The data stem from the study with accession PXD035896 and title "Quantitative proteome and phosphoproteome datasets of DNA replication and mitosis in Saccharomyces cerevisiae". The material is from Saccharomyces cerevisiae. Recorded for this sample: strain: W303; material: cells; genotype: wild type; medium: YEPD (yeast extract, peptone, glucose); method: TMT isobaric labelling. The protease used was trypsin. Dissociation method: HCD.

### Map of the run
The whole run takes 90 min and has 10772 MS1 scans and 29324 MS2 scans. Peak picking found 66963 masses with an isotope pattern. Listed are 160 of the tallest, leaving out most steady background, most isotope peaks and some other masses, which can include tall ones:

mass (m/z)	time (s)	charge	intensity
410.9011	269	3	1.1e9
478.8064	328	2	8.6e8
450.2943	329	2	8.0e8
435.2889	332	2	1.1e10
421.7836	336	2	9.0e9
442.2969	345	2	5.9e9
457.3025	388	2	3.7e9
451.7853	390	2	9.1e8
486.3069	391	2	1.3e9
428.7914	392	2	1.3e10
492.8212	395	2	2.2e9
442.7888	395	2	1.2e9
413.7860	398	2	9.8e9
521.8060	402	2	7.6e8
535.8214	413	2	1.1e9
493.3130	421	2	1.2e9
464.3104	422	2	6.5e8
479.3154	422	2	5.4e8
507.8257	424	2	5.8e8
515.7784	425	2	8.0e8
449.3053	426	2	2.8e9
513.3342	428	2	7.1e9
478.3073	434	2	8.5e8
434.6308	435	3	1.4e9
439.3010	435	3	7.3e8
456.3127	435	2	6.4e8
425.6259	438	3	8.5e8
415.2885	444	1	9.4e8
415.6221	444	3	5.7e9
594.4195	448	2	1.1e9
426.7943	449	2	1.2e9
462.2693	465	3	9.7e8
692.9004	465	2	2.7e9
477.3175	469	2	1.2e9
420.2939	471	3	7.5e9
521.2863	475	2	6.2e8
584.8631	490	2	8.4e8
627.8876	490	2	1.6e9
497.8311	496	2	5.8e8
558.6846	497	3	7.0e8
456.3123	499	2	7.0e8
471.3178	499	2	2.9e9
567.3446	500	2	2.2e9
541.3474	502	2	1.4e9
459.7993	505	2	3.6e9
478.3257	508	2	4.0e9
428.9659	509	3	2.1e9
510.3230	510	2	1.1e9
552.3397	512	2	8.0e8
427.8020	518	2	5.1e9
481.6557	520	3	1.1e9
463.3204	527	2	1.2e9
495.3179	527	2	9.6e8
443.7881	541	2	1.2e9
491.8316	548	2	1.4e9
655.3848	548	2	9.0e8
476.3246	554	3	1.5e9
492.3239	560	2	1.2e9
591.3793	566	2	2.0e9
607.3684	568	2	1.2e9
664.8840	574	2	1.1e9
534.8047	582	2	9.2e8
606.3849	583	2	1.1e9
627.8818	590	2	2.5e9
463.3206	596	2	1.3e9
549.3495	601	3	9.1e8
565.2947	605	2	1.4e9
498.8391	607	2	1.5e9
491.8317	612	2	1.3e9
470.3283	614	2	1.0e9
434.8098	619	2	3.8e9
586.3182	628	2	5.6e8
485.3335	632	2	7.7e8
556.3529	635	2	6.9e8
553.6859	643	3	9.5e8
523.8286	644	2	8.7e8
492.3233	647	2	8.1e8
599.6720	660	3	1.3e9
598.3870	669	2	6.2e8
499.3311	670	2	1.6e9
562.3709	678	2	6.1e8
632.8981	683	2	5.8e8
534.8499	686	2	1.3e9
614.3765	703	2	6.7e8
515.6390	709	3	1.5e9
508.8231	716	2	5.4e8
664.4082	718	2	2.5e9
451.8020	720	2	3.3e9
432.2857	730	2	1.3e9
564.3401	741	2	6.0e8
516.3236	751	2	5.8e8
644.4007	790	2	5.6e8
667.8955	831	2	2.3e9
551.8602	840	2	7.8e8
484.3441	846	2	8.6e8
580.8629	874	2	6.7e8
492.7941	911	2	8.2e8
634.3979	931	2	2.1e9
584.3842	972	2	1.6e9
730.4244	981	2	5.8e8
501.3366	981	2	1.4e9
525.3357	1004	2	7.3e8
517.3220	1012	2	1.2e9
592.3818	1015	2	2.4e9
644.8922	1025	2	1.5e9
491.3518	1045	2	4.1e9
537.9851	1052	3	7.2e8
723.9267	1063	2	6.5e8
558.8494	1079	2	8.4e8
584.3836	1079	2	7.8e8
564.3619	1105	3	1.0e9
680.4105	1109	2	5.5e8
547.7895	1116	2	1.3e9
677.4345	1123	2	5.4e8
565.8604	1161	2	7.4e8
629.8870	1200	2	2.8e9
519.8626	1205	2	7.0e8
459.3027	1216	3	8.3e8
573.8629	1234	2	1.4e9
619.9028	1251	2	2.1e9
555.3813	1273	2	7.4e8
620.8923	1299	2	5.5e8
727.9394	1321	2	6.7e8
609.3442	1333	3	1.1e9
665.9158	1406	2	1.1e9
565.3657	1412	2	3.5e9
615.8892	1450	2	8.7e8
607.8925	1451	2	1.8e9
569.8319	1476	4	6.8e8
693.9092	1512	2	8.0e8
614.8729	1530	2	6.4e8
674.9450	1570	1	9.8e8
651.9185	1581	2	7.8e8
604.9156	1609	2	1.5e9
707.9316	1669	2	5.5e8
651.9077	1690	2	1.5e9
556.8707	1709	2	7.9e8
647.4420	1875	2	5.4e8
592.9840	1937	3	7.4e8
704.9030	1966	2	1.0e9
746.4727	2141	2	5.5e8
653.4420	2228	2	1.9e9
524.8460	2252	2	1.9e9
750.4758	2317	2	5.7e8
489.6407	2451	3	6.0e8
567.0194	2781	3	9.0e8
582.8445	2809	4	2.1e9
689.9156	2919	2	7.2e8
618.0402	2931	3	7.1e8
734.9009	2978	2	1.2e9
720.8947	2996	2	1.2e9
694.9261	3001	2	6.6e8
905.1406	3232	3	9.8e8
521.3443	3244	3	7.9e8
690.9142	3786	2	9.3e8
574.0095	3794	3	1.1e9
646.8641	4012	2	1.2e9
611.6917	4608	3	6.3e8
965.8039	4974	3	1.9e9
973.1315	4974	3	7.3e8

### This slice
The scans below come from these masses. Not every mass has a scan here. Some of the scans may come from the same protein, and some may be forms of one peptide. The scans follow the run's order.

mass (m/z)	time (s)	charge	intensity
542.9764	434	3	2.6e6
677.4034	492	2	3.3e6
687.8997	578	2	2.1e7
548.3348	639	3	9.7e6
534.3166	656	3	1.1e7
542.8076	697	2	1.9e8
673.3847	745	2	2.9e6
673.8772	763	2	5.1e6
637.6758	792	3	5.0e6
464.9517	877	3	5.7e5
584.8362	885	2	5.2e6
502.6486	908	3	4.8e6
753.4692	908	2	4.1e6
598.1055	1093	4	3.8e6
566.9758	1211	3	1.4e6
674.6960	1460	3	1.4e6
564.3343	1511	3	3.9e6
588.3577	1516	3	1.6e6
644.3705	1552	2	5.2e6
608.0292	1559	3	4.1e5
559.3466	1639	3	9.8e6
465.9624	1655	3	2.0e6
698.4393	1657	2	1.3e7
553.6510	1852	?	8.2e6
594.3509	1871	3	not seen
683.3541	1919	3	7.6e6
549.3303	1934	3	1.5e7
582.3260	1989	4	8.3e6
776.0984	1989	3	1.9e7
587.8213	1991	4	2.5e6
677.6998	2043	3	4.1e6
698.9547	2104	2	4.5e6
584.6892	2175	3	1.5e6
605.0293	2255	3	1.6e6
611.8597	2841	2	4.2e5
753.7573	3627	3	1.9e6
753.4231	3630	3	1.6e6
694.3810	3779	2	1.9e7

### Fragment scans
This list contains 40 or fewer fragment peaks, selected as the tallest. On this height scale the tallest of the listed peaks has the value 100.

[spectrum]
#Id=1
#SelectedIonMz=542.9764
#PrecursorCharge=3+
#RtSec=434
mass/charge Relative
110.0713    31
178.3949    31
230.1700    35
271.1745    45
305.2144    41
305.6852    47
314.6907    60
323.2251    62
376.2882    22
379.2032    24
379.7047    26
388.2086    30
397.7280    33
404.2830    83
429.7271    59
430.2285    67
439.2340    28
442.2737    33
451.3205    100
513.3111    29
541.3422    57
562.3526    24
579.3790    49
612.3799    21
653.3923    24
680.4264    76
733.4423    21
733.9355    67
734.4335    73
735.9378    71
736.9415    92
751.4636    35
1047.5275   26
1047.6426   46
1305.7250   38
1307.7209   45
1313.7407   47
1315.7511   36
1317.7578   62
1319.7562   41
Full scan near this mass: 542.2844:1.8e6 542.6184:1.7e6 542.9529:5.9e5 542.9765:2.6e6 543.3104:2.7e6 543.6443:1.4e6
Putative peptide: (tmtpro)-VHSM(ox)TATQK(tmtpro) [99%]
Protein: Glyceraldehyde-3-phosphate dehydrogenase 2 (TDH2, P00358) (or a close relative)
What each peak is: {"451.3205": "y1+", "579.3790": "y2+", "680.4264": "y3+", "751.4636": "y4+", "404.2830": "b1+", "541.3422": "b2+", "271.1745": "b2++", "314.6907": "b3++", "388.2086": "b4++", "562.3526": "y2-NH3+", "734.4335": "y4-NH3+", "305.6852": "b3-H2O++", "379.2032": "b4-H2O++", "429.7271": "b5-H2O++", "376.2882": "a1+", "110.0713": "immonium H", "305.2144": "tag ion"}

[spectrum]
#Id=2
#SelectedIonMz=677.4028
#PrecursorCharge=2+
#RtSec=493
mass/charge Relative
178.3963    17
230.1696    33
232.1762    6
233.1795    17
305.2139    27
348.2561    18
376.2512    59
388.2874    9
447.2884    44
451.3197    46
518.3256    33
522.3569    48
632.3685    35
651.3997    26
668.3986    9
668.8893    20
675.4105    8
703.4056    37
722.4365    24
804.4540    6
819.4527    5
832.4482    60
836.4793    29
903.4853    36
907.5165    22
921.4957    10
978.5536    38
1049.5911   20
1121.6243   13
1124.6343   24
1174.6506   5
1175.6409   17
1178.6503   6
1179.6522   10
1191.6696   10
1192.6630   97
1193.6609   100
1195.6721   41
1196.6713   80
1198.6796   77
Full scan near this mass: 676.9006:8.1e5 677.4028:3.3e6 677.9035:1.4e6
Putative peptide: (tmtpro)-AAANAEAK(tmtpro) [99%]
Protein: Large ribosomal subunit protein uL22A (RPL17A, P05740) (or a close relative)
What each peak is: {"451.3197": "y1+", "522.3569": "y2+", "651.3997": "y3+", "722.4365": "y4+", "836.4793": "y5+", "907.5165": "y6+", "978.5536": "y7+", "376.2512": "b1+", "447.2884": "b2+", "518.3256": "b3+", "632.3685": "b4+", "703.4056": "b5+", "832.4482": "b6+", "903.4853": "b7+", "819.4527": "y5-NH3+", "348.2561": "a1+", "675.4105": "a5+", "804.4540": "a6+", "668.3986": "precursor-H2O++", "668.8893": "precursor-NH3++", "305.2139": "tag ion"}

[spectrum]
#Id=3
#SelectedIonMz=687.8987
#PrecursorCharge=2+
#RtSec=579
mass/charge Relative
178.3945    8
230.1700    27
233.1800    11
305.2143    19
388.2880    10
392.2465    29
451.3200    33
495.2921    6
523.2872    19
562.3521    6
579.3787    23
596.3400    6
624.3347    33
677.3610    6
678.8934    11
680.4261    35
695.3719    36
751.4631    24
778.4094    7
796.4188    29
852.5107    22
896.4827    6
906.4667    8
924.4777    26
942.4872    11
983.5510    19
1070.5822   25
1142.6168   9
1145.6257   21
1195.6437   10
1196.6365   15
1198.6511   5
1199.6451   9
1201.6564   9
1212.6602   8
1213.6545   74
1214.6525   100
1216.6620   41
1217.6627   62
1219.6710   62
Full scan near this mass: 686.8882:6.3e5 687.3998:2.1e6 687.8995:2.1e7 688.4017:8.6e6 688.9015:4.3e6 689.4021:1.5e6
Compared with scan 1, this peptide measures about 252.12 Da lighter. The peaks in common include that scan's y1+, y2+, y3+ and y4+.
Putative peptide: (tmtpro)-SMTATQK(tmtpro) [99%]
Protein: Glyceraldehyde-3-phosphate dehydrogenase 2 (TDH2, P00358) (or a close relative)
What each peak is: {"451.3200": "y1+", "579.3787": "y2+", "680.4261": "y3+", "751.4631": "y4+", "852.5107": "y5+", "983.5510": "y6+", "392.2465": "b1+", "523.2872": "b2+", "624.3347": "b3+", "695.3719": "b4+", "796.4188": "b5+", "924.4777": "b6+", "562.3521": "y2-NH3+", "677.3610": "b4-H2O+", "778.4094": "b5-H2O+", "906.4667": "b6-H2O+", "495.2921": "a2+", "596.3400": "a3+", "896.4827": "a6+", "678.8934": "precursor-H2O++", "305.2143": "tag ion"}

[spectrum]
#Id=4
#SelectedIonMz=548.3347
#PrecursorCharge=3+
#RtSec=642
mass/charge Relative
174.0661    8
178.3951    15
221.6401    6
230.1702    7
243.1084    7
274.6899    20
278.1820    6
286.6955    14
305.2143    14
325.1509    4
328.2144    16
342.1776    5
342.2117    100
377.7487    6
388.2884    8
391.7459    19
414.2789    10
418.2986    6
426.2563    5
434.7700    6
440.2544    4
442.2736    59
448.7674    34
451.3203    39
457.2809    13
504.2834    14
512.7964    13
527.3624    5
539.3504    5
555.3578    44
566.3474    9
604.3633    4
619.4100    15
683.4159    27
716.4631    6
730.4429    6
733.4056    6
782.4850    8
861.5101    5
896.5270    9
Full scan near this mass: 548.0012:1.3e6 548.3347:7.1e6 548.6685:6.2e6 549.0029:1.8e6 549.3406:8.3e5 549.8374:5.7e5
Putative peptide: (tmtpro)-HIQVNQAPK(tmtpro) [99%]
Protein: Large ribosomal subunit protein uL22A (RPL17A, P05740) (or a close relative)
What each peak is: {"451.3203": "y1+", "274.6899": "y2++", "619.4100": "y3+", "861.5101": "y5+", "442.2736": "b1+", "221.6401": "b1++", "555.3578": "b2+", "278.1820": "b2++", "683.4159": "b3+", "342.2117": "b3++", "782.4850": "b4+", "391.7459": "b4++", "896.5270": "b5+", "448.7674": "b5++", "512.7964": "b6++", "730.4429": "y4-NH3+", "440.2544": "b5-NH3++", "504.2834": "b6-NH3++", "414.2789": "a1+", "527.3624": "a2+", "243.1084": "internal-NQ", "342.1776": "internal-QVN", "305.2143": "tag ion"}

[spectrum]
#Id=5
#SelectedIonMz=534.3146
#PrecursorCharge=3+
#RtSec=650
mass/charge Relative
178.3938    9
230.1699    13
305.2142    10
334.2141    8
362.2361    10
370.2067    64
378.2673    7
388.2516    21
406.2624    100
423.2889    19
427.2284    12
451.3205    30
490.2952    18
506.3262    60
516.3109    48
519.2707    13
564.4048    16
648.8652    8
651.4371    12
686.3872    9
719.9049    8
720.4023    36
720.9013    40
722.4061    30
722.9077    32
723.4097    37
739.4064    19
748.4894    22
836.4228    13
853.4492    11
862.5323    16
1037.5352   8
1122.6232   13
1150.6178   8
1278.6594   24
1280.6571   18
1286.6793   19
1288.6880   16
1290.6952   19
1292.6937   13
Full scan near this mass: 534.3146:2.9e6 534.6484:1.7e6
Putative peptide: (tmtpro)-RYDNPSLK(tmtpro) [99%]
Protein: Congo red hypersensitive protein 1 (CRH1, P53301)
What each peak is: {"451.3205": "y1+", "564.4048": "y2+", "651.4371": "y3+", "748.4894": "y4+", "862.5323": "y5+", "739.4064": "b3+", "370.2067": "b3++", "853.4492": "b4+", "427.2284": "b4++", "1037.5352": "b6+", "519.2707": "b6++", "1150.6178": "b7+", "836.4228": "b4-NH3+", "1122.6232": "a7+", "305.2142": "tag ion"}

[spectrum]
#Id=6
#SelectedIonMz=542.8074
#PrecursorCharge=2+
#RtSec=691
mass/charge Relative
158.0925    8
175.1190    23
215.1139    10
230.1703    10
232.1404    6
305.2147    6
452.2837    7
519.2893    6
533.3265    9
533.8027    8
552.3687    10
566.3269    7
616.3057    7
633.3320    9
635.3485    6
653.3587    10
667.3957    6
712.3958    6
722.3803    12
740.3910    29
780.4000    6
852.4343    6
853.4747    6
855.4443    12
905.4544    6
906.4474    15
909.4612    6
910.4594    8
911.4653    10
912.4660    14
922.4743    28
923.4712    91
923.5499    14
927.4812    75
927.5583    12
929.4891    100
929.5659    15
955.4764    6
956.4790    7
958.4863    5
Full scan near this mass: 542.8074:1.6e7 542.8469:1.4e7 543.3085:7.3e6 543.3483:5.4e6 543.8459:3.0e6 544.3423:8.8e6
Putative peptide: (tmtpro)-FNSSIGR [99%]
Protein: Large ribosomal subunit protein uL22A (RPL17A, P05740) (or a close relative)
What each peak is: {"175.1190": "y1+", "232.1404": "y2+", "519.2893": "y5+", "633.3320": "y6+", "452.2837": "b1+", "566.3269": "b2+", "653.3587": "b3+", "740.3910": "b4+", "853.4747": "b5+", "158.0925": "y1-NH3+", "215.1139": "y2-NH3+", "616.3057": "y6-NH3+", "635.3485": "b3-H2O+", "722.3803": "b4-H2O+", "712.3958": "a4+", "533.8027": "precursor-H2O++", "305.2147": "tag ion"}

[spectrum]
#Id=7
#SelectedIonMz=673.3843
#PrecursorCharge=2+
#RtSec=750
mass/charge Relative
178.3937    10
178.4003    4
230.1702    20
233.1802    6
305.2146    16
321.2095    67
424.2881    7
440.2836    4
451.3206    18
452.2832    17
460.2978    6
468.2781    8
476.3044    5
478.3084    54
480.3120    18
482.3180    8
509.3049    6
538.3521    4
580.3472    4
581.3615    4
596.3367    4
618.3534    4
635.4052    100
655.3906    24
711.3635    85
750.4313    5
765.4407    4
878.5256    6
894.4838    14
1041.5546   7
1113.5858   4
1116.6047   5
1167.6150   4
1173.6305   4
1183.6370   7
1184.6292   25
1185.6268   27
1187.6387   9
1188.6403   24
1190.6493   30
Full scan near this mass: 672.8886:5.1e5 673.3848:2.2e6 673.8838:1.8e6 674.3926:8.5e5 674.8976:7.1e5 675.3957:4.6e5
Putative peptide: (tmtpro)-FGSDPSK(tmtpro) [90%]
Protein: Cys-Gly metallodipeptidase DUG1 (DUG1, P43616)
What each peak is: {"451.3206": "y1+", "538.3521": "y2+", "635.4052": "y3+", "750.4313": "y4+", "894.4838": "y6+", "452.2832": "b1+", "509.3049": "b2+", "596.3367": "b3+", "711.3635": "b4+", "424.2881": "a1+", "305.2146": "tag ion"}

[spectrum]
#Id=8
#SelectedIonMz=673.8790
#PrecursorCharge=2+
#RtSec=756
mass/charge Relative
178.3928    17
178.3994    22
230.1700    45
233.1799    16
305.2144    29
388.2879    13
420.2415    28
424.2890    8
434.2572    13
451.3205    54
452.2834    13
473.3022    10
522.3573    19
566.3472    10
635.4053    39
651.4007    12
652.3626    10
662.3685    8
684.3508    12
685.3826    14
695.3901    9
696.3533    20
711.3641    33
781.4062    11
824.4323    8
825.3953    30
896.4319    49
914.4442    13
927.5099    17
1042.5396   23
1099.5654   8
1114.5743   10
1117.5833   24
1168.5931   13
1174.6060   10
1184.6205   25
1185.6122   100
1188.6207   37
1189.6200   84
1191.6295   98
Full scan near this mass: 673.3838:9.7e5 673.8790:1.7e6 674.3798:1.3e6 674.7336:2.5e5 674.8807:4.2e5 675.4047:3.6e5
Putative peptide: unidentified

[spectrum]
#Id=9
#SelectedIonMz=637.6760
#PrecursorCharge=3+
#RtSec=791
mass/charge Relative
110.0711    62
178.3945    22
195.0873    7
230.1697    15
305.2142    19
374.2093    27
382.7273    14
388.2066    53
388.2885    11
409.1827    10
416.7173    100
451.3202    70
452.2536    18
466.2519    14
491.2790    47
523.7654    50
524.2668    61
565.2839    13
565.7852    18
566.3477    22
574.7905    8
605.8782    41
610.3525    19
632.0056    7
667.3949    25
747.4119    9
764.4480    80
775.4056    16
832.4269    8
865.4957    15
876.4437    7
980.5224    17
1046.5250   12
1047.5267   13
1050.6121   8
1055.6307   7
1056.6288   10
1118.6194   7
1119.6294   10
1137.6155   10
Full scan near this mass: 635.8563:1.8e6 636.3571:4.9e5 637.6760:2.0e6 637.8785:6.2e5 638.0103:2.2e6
Putative peptide: (tmtpro)-GEFHGVDTPTDK(tmtpro) [99%]
Protein: Congo red hypersensitive protein 1 (CRH1, P53301)
What each peak is: {"451.3202": "y1+", "566.3477": "y2+", "667.3949": "y3+", "764.4480": "y4+", "382.7273": "y4++", "865.4957": "y5+", "980.5224": "y6+", "491.2790": "b2+", "775.4056": "b4+", "388.2066": "b4++", "832.4269": "b5+", "416.7173": "b5++", "466.2519": "b6++", "1046.5250": "b7+", "523.7654": "b7++", "565.2839": "b8-H2O++", "610.3525": "a3+", "747.4119": "a4+", "632.0056": "precursor-NH3+++", "195.0873": "internal-HG", "409.1827": "internal-HGVD", "110.0711": "immonium H", "305.2142": "tag ion", "524.2668": "b7++ 13C", "1047.5267": "b7+ 13C"}

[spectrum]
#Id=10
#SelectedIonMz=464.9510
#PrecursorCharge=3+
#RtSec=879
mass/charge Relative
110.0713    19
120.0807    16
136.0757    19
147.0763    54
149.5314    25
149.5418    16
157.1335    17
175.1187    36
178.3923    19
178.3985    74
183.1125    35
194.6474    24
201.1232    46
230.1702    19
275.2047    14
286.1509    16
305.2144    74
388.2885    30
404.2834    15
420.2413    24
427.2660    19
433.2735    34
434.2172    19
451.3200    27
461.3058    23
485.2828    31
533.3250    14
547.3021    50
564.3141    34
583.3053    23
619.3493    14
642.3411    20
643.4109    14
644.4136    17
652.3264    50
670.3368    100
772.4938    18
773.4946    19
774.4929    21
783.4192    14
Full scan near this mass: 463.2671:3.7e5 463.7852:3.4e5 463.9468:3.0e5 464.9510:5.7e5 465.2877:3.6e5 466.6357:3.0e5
Putative peptide: none found

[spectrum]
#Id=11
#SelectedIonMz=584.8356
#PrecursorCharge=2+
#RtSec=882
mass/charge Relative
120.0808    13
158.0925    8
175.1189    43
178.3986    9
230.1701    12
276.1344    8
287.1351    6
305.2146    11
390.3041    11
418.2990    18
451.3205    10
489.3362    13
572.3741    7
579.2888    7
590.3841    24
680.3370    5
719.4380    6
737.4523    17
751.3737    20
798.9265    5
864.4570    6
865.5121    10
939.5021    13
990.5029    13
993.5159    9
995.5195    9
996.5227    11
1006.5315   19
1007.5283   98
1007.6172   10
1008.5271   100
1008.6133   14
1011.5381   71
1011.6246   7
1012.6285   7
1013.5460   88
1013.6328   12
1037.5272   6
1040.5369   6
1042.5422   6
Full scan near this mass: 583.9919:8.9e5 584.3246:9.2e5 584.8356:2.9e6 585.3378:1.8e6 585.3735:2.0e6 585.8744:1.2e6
Putative peptide: (tmtpro)-IATFQER [99%]
Protein: Glyceraldehyde-3-phosphate dehydrogenase 2 (TDH2, P00358)
What each peak is: {"175.1189": "y1+", "579.2888": "y4+", "680.3370": "y5+", "751.3737": "y6+", "418.2990": "b1+", "489.3362": "b2+", "590.3841": "b3+", "737.4523": "b4+", "865.5121": "b5+", "158.0925": "y1-NH3+", "287.1351": "y2-NH3+", "572.3741": "b3-H2O+", "719.4380": "b4-H2O+", "390.3041": "a1+", "120.0808": "immonium F", "305.2146": "tag ion"}

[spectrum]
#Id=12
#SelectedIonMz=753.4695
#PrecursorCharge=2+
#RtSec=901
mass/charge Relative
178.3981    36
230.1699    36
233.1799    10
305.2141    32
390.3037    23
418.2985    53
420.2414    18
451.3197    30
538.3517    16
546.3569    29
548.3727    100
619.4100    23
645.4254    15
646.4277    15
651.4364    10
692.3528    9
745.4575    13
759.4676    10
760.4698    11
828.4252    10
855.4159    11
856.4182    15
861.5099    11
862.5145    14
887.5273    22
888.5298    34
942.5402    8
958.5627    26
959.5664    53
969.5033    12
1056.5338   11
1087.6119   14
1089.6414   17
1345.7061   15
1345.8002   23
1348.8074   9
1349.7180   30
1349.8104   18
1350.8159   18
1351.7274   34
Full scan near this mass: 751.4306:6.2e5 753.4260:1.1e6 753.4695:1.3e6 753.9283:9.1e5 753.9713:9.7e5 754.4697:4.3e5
Against scan 4, the neutral mass is about 137.06 Da lighter. Recurring here: scan 4's y1+, y3+ and y5+. Shifted by that mass: scan 4's b2+ to 418.2985 (b1+ here), b3+ to 546.3569 (b2+ here), b4+ to 645.4254 (b3+ here), b5+ to 759.4676 (b4+ here).
Putative peptide: (tmtpro)-IQVNQAPK(tmtpro) [99%]
Protein: Large ribosomal subunit protein uL22A (RPL17A, P05740) (or a close relative)
What each peak is: {"451.3197": "y1+", "548.3727": "y2+", "619.4100": "y3+", "861.5099": "y5+", "418.2985": "b1+", "546.3569": "b2+", "645.4254": "b3+", "759.4676": "b4+", "887.5273": "b5+", "958.5627": "b6+", "390.3037": "a1+", "305.2141": "tag ion"}

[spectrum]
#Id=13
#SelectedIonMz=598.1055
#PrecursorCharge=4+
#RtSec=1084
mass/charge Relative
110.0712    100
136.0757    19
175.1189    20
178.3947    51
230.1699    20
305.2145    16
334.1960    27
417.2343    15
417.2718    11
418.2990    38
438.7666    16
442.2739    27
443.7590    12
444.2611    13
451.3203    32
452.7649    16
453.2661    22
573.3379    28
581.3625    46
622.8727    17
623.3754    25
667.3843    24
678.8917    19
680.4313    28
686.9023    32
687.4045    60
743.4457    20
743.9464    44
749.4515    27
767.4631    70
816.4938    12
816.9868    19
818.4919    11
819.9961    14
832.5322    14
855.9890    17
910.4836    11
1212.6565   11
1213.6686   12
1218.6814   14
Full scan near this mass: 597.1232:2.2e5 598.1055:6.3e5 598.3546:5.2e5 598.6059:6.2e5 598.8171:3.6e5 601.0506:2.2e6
Putative peptide: (tmtpro)-LYVSHIQVNQAPK(tmtpro)QR [99%]
Protein: Large ribosomal subunit protein uL22A (RPL17A, P05740) (or a close relative)
What each peak is: {"175.1189": "y1+", "832.5322": "y4+", "686.9023": "y9++", "743.4457": "y10++", "418.2990": "b1+", "581.3625": "b2+", "680.4313": "b3+", "767.4631": "b4+", "452.7649": "b5++", "573.3379": "b7++", "622.8727": "b8++", "749.4515": "b4-H2O+", "443.7590": "b5-H2O++", "110.0712": "immonium H", "136.0757": "immonium Y", "305.2145": "tag ion", "444.2611": "b5-H2O++ 13C", "623.3754": "b8++ 13C"}

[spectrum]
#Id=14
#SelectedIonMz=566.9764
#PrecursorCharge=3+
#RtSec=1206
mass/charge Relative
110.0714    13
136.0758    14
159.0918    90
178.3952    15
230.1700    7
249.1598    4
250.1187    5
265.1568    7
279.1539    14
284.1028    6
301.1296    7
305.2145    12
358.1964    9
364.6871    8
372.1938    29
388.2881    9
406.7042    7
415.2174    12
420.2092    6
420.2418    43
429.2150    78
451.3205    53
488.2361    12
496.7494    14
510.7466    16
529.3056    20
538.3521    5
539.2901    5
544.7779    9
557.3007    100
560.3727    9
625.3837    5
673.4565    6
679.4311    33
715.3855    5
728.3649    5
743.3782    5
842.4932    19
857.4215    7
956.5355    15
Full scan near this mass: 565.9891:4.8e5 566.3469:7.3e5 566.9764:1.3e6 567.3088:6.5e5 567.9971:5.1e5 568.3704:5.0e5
Putative peptide: (tmtpro)-DHWNYLDK(tmtpro) [99%]
Protein: L-2-aminoadipate reductase (LYS2, P07702)
What each peak is: {"451.3205": "y1+", "679.4311": "y3+", "842.4932": "y4+", "956.5355": "y5+", "420.2418": "b1+", "557.3007": "b2+", "279.1539": "b2++", "743.3782": "b3+", "372.1938": "b3++", "857.4215": "b4+", "429.2150": "b4++", "510.7466": "b5++", "539.2901": "b2-H2O+", "420.2092": "b4-H2O++", "529.3056": "a2+", "715.3855": "a3+", "301.1296": "internal-WN", "110.0714": "immonium H", "136.0758": "immonium Y", "159.0918": "immonium W", "305.2145": "tag ion"}

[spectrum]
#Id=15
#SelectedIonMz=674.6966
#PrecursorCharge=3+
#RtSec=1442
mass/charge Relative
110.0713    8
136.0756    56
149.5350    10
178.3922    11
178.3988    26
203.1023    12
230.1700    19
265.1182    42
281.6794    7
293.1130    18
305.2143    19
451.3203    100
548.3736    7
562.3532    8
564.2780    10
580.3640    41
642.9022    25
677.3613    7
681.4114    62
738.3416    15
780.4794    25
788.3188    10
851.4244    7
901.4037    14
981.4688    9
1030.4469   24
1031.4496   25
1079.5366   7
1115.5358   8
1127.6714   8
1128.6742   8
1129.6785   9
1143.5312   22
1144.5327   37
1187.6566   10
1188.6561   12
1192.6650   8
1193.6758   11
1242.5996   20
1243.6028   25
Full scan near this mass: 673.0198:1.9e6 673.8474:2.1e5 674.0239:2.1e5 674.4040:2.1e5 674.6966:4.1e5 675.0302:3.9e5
Putative peptide: YESSPSHIELVVTEK(tmtpro) [99%]
Protein: Large ribosomal subunit protein uL22A (RPL17A, P05740) (or a close relative)
What each peak is: {"451.3203": "y1+", "580.3640": "y2+", "681.4114": "y3+", "780.4794": "y4+", "293.1130": "b2+", "788.3188": "b7+", "901.4037": "b8+", "1030.4469": "b9+", "1143.5312": "b10+", "1242.5996": "b11+", "562.3532": "y2-H2O+", "281.6794": "y2-H2O++", "265.1182": "a2+", "1115.5358": "a10+", "564.2780": "internal-PSHIE", "677.3613": "internal-PSHIEL", "110.0713": "immonium H", "136.0756": "immonium Y", "305.2143": "tag ion", "1031.4496": "b9+ 13C", "1243.6028": "b11+ 13C"}

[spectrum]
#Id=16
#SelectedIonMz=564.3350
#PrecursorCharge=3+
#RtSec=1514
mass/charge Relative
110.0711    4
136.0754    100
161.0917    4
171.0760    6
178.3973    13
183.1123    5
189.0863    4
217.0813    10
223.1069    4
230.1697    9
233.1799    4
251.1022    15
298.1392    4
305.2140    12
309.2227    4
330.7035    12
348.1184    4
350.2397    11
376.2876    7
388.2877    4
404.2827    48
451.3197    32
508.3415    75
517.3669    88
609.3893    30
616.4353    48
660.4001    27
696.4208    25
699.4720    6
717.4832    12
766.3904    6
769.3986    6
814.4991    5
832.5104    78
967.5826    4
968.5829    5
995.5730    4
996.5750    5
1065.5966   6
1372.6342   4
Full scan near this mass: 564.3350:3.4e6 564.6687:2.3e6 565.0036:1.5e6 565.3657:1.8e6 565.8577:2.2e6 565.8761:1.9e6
Putative peptide: (tmtpro)-VIVTDYSTGK(tmtpro) [99%]
Protein: Congo red hypersensitive protein 1 (CRH1, P53301)
What each peak is: {"451.3197": "y1+", "508.3415": "y2+", "609.3893": "y3+", "696.4208": "y4+", "404.2827": "b1+", "517.3669": "b2+", "616.4353": "b3+", "717.4832": "b4+", "832.5104": "b5+", "995.5730": "b6+", "699.4720": "b4-H2O+", "814.4991": "b5-H2O+", "376.2876": "a1+", "967.5826": "a6+", "161.0917": "internal-ST-CO", "171.0760": "internal-ST-H2O", "189.0863": "internal-ST", "217.0813": "internal-TD", "223.1069": "internal-YS-CO", "251.1022": "internal-YS", "136.0754": "immonium Y", "305.2140": "tag ion", "968.5829": "a6+ 13C"}

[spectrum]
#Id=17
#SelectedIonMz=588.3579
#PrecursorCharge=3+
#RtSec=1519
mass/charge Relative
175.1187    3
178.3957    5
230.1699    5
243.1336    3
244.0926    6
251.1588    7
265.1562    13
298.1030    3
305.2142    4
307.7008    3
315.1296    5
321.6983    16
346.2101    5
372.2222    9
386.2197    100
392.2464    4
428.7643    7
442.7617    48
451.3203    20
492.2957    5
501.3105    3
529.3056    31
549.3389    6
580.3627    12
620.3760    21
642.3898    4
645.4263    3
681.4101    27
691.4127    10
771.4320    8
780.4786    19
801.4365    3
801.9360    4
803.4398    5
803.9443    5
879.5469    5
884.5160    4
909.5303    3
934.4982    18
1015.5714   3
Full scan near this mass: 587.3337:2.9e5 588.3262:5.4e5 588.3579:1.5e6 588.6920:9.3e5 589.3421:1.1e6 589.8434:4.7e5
Relative to scan 15, the neutral mass is about 259.02 Da lighter. The peaks in common include that scan's y1+, y2+, y3+ and y4+. Moved by the same mass: scan 15's b7+ to 529.3056 (b2+ here), b8+ to 642.3898 (b3+ here), b9+ to 771.4320 (b4+ here), b10+ to 884.5160 (b5+ here).
Putative peptide: (tmtpro)-SHIELVVTEK(tmtpro) [99%]
Protein: Large ribosomal subunit protein uL22A (RPL17A, P05740) (or a close relative)
What each peak is: {"451.3203": "y1+", "580.3627": "y2+", "681.4101": "y3+", "780.4786": "y4+", "879.5469": "y5+", "392.2464": "b1+", "529.3056": "b2+", "265.1562": "b2++", "642.3898": "b3+", "321.6983": "b3++", "771.4320": "b4+", "386.2197": "b4++", "884.5160": "b5+", "442.7617": "b5++", "492.2957": "b6++", "501.3105": "a2+", "243.1336": "internal-IE", "305.2142": "tag ion"}

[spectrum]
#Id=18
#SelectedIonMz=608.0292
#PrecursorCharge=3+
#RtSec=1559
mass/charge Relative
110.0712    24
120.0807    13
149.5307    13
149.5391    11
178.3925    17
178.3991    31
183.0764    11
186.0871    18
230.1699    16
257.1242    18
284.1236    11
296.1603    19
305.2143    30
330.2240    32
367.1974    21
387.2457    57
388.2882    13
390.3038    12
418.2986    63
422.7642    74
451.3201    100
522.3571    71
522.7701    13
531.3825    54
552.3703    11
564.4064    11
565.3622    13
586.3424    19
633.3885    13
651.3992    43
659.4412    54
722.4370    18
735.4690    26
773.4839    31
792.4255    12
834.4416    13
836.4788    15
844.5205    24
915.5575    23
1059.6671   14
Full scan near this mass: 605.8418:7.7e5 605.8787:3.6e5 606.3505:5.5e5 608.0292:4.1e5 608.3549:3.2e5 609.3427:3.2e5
Against scan 2, this peptide measures about 468.27 Da heavier. Shared peaks include that scan's y1+, y2+, y3+, y4+ and y5+. Moved by the same mass: that scan's b1+ to 844.5205 (b5+ here), b2+ to 915.5575 (b6+ here).
Putative peptide: (tmtpro)-LLQNAAANAEAK(tmtpro) [99%]
Protein: Large ribosomal subunit protein uL22A (RPL17A, P05740) (or a close relative)
What each peak is: {"451.3201": "y1+", "522.3571": "y2+", "651.3992": "y3+", "722.4370": "y4+", "836.4788": "y5+", "418.2986": "b1+", "531.3825": "b2+", "659.4412": "b3+", "773.4839": "b4+", "844.5205": "b5+", "915.5575": "b6+", "633.3885": "y3-H2O+", "390.3038": "a1+", "186.0871": "internal-NA", "257.1242": "internal-NAA", "305.2143": "tag ion"}

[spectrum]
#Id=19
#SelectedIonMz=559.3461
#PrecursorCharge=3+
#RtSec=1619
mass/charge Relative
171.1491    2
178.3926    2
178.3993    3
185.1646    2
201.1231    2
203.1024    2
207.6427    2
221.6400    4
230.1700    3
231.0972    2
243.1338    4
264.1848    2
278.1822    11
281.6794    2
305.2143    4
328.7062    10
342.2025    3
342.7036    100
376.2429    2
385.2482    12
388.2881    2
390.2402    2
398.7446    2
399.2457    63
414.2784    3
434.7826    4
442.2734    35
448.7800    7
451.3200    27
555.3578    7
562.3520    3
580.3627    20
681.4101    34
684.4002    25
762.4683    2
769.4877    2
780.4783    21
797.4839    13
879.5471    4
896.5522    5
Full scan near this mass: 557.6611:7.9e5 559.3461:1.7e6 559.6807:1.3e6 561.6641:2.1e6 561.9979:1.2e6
Compared with scan 17, this peptide measures about 87.04 Da lighter. The peaks in common include that scan's y1+, y2+, y3+, y4+ and y5+. Moved by the same mass, divided by the ion's charge: scan 17's b2+ to 442.2734 (b1+ here), b2++ to 221.6400 (b1++ here), b3+ to 555.3578 (b2+ here), b3++ to 278.1822 (b2++ here), b4+ to 684.4002 (b3+ here).
Putative peptide: (tmtpro)-HIELVVTEK(tmtpro) [99%]
Protein: Large ribosomal subunit protein uL22A (RPL17A, P05740) (or a close relative)
What each peak is: {"451.3200": "y1+", "580.3627": "y2+", "681.4101": "y3+", "780.4783": "y4+", "879.5471": "y5+", "442.2734": "b1+", "221.6400": "b1++", "555.3578": "b2+", "278.1822": "b2++", "684.4002": "b3+", "342.7036": "b3++", "797.4839": "b4+", "399.2457": "b4++", "896.5522": "b5+", "448.7800": "b5++", "562.3520": "y2-H2O+", "281.6794": "y2-H2O++", "762.4683": "y4-H2O+", "390.2402": "b4-H2O++", "414.2784": "a1+", "769.4877": "a4+", "201.1231": "internal-VT", "203.1024": "internal-TE-CO", "231.0972": "internal-TE", "243.1338": "internal-IE", "342.2025": "internal-ELV", "305.2143": "tag ion"}

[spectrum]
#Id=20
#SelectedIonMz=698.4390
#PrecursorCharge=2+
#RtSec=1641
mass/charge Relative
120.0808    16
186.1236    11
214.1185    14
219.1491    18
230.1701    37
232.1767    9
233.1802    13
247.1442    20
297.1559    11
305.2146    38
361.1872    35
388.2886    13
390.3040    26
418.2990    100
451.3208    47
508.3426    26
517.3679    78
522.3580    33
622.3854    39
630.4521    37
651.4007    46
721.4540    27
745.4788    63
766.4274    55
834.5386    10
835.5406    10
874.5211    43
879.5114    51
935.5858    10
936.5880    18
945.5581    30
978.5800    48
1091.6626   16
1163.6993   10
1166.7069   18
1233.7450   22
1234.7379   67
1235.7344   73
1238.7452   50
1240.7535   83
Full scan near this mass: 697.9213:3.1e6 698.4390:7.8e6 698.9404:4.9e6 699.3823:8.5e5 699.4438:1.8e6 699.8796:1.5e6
Putative peptide: (tmtpro)-LVIDEAK(tmtpro) [99%]
Protein: Cys-Gly metallodipeptidase DUG1 (DUG1, P43616)
What each peak is: {"451.3208": "y1+", "522.3580": "y2+", "651.4007": "y3+", "766.4274": "y4+", "879.5114": "y5+", "978.5800": "y6+", "418.2990": "b1+", "517.3679": "b2+", "630.4521": "b3+", "745.4788": "b4+", "874.5211": "b5+", "945.5581": "b6+", "390.3040": "a1+", "305.2146": "tag ion"}

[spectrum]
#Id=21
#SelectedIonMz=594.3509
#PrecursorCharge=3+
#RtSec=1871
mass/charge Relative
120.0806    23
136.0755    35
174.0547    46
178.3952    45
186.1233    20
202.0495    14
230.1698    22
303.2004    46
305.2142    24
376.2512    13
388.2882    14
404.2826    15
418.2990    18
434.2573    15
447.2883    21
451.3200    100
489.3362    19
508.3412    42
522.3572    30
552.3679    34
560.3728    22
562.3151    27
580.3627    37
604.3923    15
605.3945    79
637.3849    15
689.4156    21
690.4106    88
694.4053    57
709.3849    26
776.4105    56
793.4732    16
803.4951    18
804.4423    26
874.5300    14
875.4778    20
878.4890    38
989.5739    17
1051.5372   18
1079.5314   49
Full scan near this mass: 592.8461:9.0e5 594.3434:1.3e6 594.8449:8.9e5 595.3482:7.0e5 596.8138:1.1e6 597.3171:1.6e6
Putative peptide: (tmtpro)-LASNLANVGDAK(tmtpro) [99%]
Protein: Homocysteine/cysteine synthase (MET17, P06106)
What each peak is: {"451.3200": "y1+", "522.3572": "y2+", "637.3849": "y3+", "694.4053": "y4+", "793.4732": "y5+", "418.2990": "b1+", "489.3362": "b2+", "690.4106": "b4+", "803.4951": "b5+", "874.5300": "b6+", "305.2142": "tag ion"}

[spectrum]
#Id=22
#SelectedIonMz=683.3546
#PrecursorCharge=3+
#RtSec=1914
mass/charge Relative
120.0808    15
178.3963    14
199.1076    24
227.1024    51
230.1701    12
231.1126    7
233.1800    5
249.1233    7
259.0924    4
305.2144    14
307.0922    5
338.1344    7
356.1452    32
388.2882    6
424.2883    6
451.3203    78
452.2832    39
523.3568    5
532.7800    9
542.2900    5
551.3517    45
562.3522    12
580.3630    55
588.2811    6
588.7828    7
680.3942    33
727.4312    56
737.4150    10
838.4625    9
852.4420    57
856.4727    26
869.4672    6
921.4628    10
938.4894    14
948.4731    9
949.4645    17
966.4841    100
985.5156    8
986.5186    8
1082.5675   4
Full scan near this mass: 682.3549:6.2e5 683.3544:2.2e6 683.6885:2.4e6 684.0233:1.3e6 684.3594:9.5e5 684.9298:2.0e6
Putative peptide: (tmtpro)-FVEGDNPEEFEK(tmtpro) [99%]
Protein: Homocysteine/cysteine synthase (MET17, P06106)
What each peak is: {"451.3203": "y1+", "580.3630": "y2+", "727.4312": "y3+", "856.4727": "y4+", "985.5156": "y5+", "1082.5675": "y6+", "452.2832": "b1+", "551.3517": "b2+", "680.3942": "b3+", "737.4150": "b4+", "852.4420": "b5+", "966.4841": "b6+", "562.3522": "y2-H2O+", "838.4625": "y4-H2O+", "532.7800": "y6-H2O++", "948.4731": "b6-H2O+", "949.4645": "b6-NH3+", "424.2883": "a1+", "523.3568": "a2+", "938.4894": "a6+", "199.1076": "internal-PE-CO", "227.1024": "internal-PE", "259.0924": "internal-EE", "338.1344": "internal-PEE-H2O", "356.1452": "internal-PEE", "120.0808": "immonium F", "305.2144": "tag ion", "986.5186": "y5+ 13C"}

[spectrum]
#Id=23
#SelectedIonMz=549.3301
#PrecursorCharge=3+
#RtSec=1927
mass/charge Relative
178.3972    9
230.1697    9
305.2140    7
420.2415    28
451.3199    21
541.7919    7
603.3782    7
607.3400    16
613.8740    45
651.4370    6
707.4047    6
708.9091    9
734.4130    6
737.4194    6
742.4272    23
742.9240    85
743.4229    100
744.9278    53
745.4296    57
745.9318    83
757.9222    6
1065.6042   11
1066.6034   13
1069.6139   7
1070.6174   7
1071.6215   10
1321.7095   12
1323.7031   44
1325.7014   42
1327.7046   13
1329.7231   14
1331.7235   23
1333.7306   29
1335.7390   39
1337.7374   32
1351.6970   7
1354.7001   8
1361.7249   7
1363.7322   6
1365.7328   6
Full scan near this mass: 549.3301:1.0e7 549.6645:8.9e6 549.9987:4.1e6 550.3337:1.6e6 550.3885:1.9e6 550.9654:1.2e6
Putative peptide: unidentified

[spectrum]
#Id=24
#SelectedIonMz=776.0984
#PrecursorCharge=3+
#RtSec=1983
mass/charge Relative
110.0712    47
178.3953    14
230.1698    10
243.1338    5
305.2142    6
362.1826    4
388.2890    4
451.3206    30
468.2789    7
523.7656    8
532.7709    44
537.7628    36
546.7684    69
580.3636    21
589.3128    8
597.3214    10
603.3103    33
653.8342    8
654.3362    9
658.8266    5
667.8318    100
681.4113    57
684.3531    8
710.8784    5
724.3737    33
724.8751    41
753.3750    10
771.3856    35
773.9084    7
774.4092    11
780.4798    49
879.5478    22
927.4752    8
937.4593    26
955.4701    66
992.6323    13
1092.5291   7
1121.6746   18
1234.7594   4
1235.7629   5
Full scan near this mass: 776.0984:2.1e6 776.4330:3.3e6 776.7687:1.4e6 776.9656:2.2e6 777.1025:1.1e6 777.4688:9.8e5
Relative to scan 15, this peptide measures about 304.21 Da heavier. The peaks in common include scan 15's y1+, y2+, y3+ and y4+. Shifted by that mass: scan 15's b2+ to 597.3214, b7+ to 1092.5291.
Putative peptide: (tmtpro)-YESSPSHIELVVTEK(tmtpro) [99%]
Protein: Large ribosomal subunit protein uL22A (RPL17A, P05740) (or a close relative)
What each peak is: {"451.3206": "y1+", "580.3636": "y2+", "681.4113": "y3+", "780.4798": "y4+", "879.5478": "y5+", "992.6323": "y6+", "1121.6746": "y7+", "1234.7594": "y8+", "468.2789": "b1+", "597.3214": "b2+", "684.3531": "b3+", "771.3856": "b4+", "955.4701": "b6+", "1092.5291": "b7+", "546.7684": "b7++", "603.3103": "b8++", "667.8318": "b9++", "724.3737": "b10++", "773.9084": "b11++", "753.3750": "b4-H2O+", "937.4593": "b6-H2O+", "537.7628": "b7-H2O++", "658.8266": "b9-H2O++", "927.4752": "a6+", "243.1338": "internal-IE", "110.0712": "immonium H", "305.2142": "tag ion", "724.8751": "b10++ 13C", "774.4092": "b11++ 13C", "1235.7629": "y8+ 13C"}

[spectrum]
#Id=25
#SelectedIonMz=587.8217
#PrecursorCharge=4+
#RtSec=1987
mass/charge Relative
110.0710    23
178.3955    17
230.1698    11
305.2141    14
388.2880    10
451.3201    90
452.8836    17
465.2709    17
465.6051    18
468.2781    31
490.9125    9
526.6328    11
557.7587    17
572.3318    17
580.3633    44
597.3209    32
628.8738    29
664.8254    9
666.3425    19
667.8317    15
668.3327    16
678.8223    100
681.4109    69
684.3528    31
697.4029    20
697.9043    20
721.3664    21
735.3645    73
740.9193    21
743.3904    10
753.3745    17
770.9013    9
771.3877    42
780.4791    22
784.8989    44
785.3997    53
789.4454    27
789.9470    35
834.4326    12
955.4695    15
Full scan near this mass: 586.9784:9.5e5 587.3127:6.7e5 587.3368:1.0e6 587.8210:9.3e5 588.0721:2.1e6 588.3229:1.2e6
Compared with scan 24, the neutral mass is about 21.98 Da heavier. The peaks in common include scan 24's b2+, b3+, b4+, b6+, y1+, y2+, y3+ and y4+. Moved by the same mass, divided by the ion's charge: that scan's b9++ to 678.8223, b10++ to 735.3645, b11++ to 784.8989.
Putative peptide: (tmtpro)-YESSPSHIELVVTEK(tmtpro) with a sodium ion in place of a proton (+21.982 Da) (unlocalised) [90%]
Protein: Large ribosomal subunit protein uL22A (RPL17A, P05740) (or a close relative)
What each peak is: {"451.3201": "y1+", "580.3633": "y2+", "681.4109": "y3+", "780.4791": "y4+", "572.3318": "y7++", "628.8738": "y8++", "697.4029": "y9++", "465.2709": "y9+++", "740.9193": "y10++", "789.4454": "y11++", "526.6328": "y11+++", "468.2781": "b1+", "597.3209": "b2+", "684.3528": "b3+", "771.3877": "b4+", "955.4695": "b6+", "678.8223": "b9++", "735.3645": "b10++", "784.8989": "b11++", "834.4326": "b12++", "666.3425": "b3-H2O+", "753.3745": "b4-H2O+", "743.3904": "a4+", "110.0710": "immonium H", "305.2141": "tag ion", "465.6051": "y9+++ 13C", "697.9043": "y9++ 13C", "785.3997": "b11++ 13C", "789.9470": "y11++ 13C"}

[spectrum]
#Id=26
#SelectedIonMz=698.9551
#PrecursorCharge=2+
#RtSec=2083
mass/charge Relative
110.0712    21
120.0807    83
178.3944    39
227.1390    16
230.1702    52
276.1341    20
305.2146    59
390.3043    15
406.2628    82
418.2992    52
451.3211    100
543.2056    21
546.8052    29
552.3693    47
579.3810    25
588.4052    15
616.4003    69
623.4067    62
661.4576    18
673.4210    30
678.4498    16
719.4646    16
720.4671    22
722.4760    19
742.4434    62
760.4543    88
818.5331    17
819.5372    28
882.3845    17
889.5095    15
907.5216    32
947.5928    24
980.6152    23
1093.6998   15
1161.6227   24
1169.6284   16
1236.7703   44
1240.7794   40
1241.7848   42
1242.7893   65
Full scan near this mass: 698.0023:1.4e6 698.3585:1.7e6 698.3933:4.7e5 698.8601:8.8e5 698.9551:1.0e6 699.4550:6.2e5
Putative peptide: (tmtpro)-LTSIVQK(tmtpro) [65%]; (tmtpro)-LTSLVQK(tmtpro) [30%]
Protein: Cys-Gly metallodipeptidase DUG1 (DUG1, P43616) (or a close relative)
What each peak is for the first candidate: {"451.3211": "y1+", "579.3810": "y2+", "678.4498": "y3+", "418.2992": "b1+", "719.4646": "b4+", "818.5331": "b5+", "390.3043": "a1+", "305.2146": "tag ion"}

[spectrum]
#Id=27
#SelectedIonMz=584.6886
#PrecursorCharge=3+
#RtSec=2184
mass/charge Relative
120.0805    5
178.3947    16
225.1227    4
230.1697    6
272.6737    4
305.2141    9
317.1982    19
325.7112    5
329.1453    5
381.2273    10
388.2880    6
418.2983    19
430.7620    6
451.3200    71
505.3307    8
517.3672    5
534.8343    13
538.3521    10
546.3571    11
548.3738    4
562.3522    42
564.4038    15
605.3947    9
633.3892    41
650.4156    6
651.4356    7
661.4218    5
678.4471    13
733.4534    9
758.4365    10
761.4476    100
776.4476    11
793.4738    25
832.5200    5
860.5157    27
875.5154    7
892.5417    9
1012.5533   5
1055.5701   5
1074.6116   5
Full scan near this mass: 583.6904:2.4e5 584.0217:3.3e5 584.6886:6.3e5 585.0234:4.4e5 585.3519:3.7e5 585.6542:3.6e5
Putative peptide: (tmtpro)-LSGAQVVDNLK(tmtpro) [99%]
Protein: Homocysteine/cysteine synthase (MET17, P06106)
What each peak is: {"451.3200": "y1+", "564.4038": "y2+", "678.4471": "y3+", "793.4738": "y4+", "892.5417": "y5+", "418.2983": "b1+", "505.3307": "b2+", "562.3522": "b3+", "633.3892": "b4+", "761.4476": "b5+", "860.5157": "b6+", "1074.6116": "b8+", "661.4218": "y3-NH3+", "776.4476": "y4-NH3+", "875.5154": "y5-NH3+", "605.3947": "a4+", "733.4534": "a5+", "832.5200": "a6+", "329.1453": "internal-VDN", "305.2141": "tag ion"}

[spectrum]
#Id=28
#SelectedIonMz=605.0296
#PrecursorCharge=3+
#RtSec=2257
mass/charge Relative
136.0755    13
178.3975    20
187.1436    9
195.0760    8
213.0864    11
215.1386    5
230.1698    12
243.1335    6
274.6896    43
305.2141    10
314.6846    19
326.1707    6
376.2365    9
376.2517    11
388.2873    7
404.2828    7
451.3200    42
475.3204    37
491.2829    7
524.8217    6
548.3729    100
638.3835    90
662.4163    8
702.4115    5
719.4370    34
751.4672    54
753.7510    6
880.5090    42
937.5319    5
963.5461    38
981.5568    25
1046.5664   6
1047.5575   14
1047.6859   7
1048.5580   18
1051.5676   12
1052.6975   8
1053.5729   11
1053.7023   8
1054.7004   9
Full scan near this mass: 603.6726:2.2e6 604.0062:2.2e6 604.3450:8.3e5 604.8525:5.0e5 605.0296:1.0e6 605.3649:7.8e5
Putative peptide: (tmtpro)-AVYLETIGNPK(tmtpro) [99%]
Protein: Homocysteine/cysteine synthase (MET17, P06106)
What each peak is: {"451.3200": "y1+", "548.3729": "y2+", "274.6896": "y2++", "662.4163": "y3+", "719.4370": "y4+", "376.2517": "b1+", "475.3204": "b2+", "638.3835": "b3+", "751.4672": "b4+", "880.5090": "b5+", "981.5568": "b6+", "702.4115": "y4-NH3+", "963.5461": "b6-H2O+", "187.1436": "internal-TI-CO", "215.1386": "internal-TI", "243.1335": "internal-LE", "136.0755": "immonium Y", "305.2141": "tag ion"}

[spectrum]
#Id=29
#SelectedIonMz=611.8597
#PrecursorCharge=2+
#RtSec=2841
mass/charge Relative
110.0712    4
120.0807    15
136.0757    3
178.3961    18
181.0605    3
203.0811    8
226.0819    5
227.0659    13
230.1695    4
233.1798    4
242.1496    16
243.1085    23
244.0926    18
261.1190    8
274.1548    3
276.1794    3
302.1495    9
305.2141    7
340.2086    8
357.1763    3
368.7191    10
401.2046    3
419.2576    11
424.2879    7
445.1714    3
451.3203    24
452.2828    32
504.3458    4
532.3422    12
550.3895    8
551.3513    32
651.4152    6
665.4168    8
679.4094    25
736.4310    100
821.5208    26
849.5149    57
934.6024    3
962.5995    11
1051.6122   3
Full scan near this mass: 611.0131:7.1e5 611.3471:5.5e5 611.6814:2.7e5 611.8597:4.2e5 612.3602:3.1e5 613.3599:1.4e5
Putative peptide: (tmtpro)-FVQGLLQN [99%]
Protein: Large ribosomal subunit protein uL22A (RPL17A, P05740) (or a close relative)
What each peak is: {"261.1190": "y2+", "452.2828": "b1+", "551.3513": "b2+", "679.4094": "b3+", "736.4310": "b4+", "849.5149": "b5+", "962.5995": "b6+", "243.1085": "y2-H2O+", "244.0926": "y2-NH3+", "357.1763": "y3-NH3+", "424.2879": "a1+", "651.4152": "a3+", "821.5208": "a5+", "934.6024": "a6+", "242.1496": "internal-LQ", "120.0807": "immonium F", "305.2141": "tag ion"}

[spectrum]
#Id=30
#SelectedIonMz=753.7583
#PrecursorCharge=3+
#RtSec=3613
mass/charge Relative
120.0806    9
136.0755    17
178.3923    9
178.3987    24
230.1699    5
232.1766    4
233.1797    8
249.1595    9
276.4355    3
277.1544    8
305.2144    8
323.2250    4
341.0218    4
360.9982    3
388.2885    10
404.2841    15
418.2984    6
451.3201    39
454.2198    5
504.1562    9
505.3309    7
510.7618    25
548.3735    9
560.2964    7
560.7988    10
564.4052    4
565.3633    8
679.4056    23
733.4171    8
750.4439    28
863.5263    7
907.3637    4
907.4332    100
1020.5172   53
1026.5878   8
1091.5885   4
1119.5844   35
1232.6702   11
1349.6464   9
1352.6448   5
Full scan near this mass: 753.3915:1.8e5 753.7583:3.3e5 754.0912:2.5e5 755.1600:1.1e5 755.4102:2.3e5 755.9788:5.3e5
Putative peptide: (tmtpro)-VTGDDDIVLYIANNK(tmtpro) as its M+1 isotope [99%]
Protein: L-2-aminoadipate reductase (LYS2, P07702)
What each peak is: {"451.3201": "y1+", "565.3633": "y2+", "679.4056": "y3+", "750.4439": "y4+", "863.5263": "y5+", "1026.5878": "y6+", "404.2841": "b1+", "505.3309": "b2+", "907.4332": "b6+", "1020.5172": "b7+", "1119.5844": "b8+", "1232.6702": "b9+", "733.4171": "y4-NH3+", "1091.5885": "a8+", "249.1595": "internal-LY-CO", "277.1544": "internal-LY", "136.0755": "immonium Y", "305.2144": "tag ion"}

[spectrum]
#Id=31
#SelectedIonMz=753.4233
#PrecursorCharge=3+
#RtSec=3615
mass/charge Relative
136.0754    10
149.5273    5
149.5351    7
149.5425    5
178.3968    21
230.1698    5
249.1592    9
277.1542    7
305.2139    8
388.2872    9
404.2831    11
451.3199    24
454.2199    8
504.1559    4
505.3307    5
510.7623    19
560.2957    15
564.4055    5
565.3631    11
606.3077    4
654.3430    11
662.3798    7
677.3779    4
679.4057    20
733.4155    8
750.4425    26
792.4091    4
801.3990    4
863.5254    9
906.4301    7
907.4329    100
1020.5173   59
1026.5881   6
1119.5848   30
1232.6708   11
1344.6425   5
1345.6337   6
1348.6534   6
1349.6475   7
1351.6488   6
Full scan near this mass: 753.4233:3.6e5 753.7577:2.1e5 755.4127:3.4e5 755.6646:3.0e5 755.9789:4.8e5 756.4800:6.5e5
Putative peptide: (tmtpro)-VTGDDDIVLYIANNK(tmtpro) [99%]
Protein: L-2-aminoadipate reductase (LYS2, P07702)
What each peak is: {"451.3199": "y1+", "565.3631": "y2+", "679.4057": "y3+", "750.4425": "y4+", "863.5254": "y5+", "1026.5881": "y6+", "404.2831": "b1+", "505.3307": "b2+", "677.3779": "b4+", "792.4091": "b5+", "907.4329": "b6+", "1020.5173": "b7+", "1119.5848": "b8+", "1232.6708": "b9+", "662.3798": "y3-NH3+", "733.4155": "y4-NH3+", "249.1592": "internal-LY-CO", "277.1542": "internal-LY", "136.0754": "immonium Y", "305.2139": "tag ion"}

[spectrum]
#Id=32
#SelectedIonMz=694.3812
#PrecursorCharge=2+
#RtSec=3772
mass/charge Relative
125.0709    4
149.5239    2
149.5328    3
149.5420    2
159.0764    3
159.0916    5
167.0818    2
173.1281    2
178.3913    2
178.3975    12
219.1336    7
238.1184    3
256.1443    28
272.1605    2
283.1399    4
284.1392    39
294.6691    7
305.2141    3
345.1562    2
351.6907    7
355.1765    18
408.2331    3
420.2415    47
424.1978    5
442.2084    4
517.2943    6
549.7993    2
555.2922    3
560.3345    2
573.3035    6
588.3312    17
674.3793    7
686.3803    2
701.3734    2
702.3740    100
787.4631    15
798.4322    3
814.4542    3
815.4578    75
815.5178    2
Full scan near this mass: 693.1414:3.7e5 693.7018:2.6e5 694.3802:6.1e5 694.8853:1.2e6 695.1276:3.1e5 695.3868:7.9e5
Putative peptide: (tmtpro)-DPANLPWASL [99%]
Protein: Glyceraldehyde-3-phosphate dehydrogenase 2 (TDH2, P00358)
What each peak is: {"219.1336": "y2+", "573.3035": "y5+", "686.3803": "y6+", "420.2415": "b1+", "517.2943": "b2+", "588.3312": "b3+", "702.3740": "b4+", "815.4578": "b5+", "272.1605": "y3-H2O+", "555.2922": "y5-H2O+", "798.4322": "b5-NH3+", "560.3345": "a3+", "674.3793": "a4+", "787.4631": "a5+", "159.0764": "internal-AS", "256.1443": "internal-PW-CO", "283.1399": "internal-PAN", "284.1392": "internal-PW", "345.1562": "internal-WAS", "355.1765": "internal-PWA", "442.2084": "internal-PWAS", "159.0916": "immonium W", "305.2141": "tag ion"}

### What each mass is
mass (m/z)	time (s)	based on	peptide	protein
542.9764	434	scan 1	(tmtpro)-VHSM(ox)TATQK(tmtpro)	TDH2 (or a close relative)
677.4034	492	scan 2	(tmtpro)-AAANAEAK(tmtpro)	RPL17A (or a close relative)
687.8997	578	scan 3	(tmtpro)-SMTATQK(tmtpro)	TDH2 (or a close relative)
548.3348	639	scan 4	(tmtpro)-HIQVNQAPK(tmtpro)	RPL17A (or a close relative)
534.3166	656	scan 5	(tmtpro)-RYDNPSLK(tmtpro)	CRH1
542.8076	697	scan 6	(tmtpro)-FNSSIGR	RPL17A (or a close relative)
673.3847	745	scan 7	(tmtpro)-FGSDPSK(tmtpro)	DUG1
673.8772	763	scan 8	not assigned	-
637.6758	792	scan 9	(tmtpro)-GEFHGVDTPTDK(tmtpro)	CRH1
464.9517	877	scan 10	not assigned	-
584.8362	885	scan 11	(tmtpro)-IATFQER	TDH2
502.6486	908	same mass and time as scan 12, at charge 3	(tmtpro)-IQVNQAPK(tmtpro)	RPL17A (or a close relative)
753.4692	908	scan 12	(tmtpro)-IQVNQAPK(tmtpro)	RPL17A (or a close relative)
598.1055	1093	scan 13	(tmtpro)-LYVSHIQVNQAPK(tmtpro)QR	RPL17A (or a close relative)
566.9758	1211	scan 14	(tmtpro)-DHWNYLDK(tmtpro)	LYS2
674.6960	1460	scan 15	YESSPSHIELVVTEK(tmtpro)	RPL17A (or a close relative)
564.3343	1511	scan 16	(tmtpro)-VIVTDYSTGK(tmtpro)	CRH1
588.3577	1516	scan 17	(tmtpro)-SHIELVVTEK(tmtpro)	RPL17A (or a close relative)
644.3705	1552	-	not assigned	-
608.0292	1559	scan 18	(tmtpro)-LLQNAAANAEAK(tmtpro)	RPL17A (or a close relative)
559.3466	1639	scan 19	(tmtpro)-HIELVVTEK(tmtpro)	RPL17A (or a close relative)
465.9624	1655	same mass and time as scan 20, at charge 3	(tmtpro)-LVIDEAK(tmtpro)	DUG1
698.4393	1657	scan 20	(tmtpro)-LVIDEAK(tmtpro)	DUG1
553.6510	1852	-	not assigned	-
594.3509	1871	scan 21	(tmtpro)-LASNLANVGDAK(tmtpro)	MET17
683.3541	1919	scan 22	(tmtpro)-FVEGDNPEEFEK(tmtpro)	MET17
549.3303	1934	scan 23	not assigned	-
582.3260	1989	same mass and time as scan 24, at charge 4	(tmtpro)-YESSPSHIELVVTEK(tmtpro)	RPL17A (or a close relative)
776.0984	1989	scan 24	(tmtpro)-YESSPSHIELVVTEK(tmtpro)	RPL17A (or a close relative)
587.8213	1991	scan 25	(tmtpro)-YESSPSHIELVVTEK(tmtpro) with a sodium ion in place of a proton (+21.982 Da) (unlocalised)	RPL17A (or a close relative)
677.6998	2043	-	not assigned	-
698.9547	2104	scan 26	(tmtpro)-LTSIVQK(tmtpro) (I or L uncertain)	DUG1 (or a close relative)
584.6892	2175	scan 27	(tmtpro)-LSGAQVVDNLK(tmtpro)	MET17
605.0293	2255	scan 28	(tmtpro)-AVYLETIGNPK(tmtpro)	MET17
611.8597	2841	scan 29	(tmtpro)-FVQGLLQN	RPL17A (or a close relative)
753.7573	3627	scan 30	(tmtpro)-VTGDDDIVLYIANNK(tmtpro) as its M+1 isotope	LYS2
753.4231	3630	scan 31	(tmtpro)-VTGDDDIVLYIANNK(tmtpro)	LYS2
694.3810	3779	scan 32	(tmtpro)-DPANLPWASL	TDH2

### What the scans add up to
- Scans 1, 3, 11 and 32: 4 peptides of Glyceraldehyde-3-phosphate dehydrogenase 2 (TDH2, P00358). These scans cover residues 72-88 and 176-184 of its 332 residues. 2 of the peptides could also come from a close relative.
- Scans 2, 4, 6, 12, 13, 15, 17, 18, 19, 24, 25 and 29: 10 peptides of Large ribosomal subunit protein uL22A (RPL17A, P05740). These scans cover residues 63-69, 90-105, 112-126 and 139-153 of its 184 residues. Each could also come from a close relative.
- Scans 5, 9 and 16: 3 peptides of Congo red hypersensitive protein 1 (CRH1, P53301). These scans cover residues 92-99, 163-174 and 252-261 of its 507 residues.
- Scans 7, 20 and 26: 3 peptides of Cys-Gly metallodipeptidase DUG1 (DUG1, P43616). These scans cover residues 88-94, 121-127 and 358-364 of its 481 residues. 1 of the peptides could also come from a close relative.
- Scans 14, 30 and 31: 2 peptides of L-2-aminoadipate reductase (LYS2, P07702). These scans cover residues 69-83 and 653-660 of its 1392 residues.
- Scans 21, 22, 27 and 28: 4 peptides of Homocysteine/cysteine synthase (MET17, P06106). These scans cover residues 131-142, 150-160 and 364-386 of its 444 residues.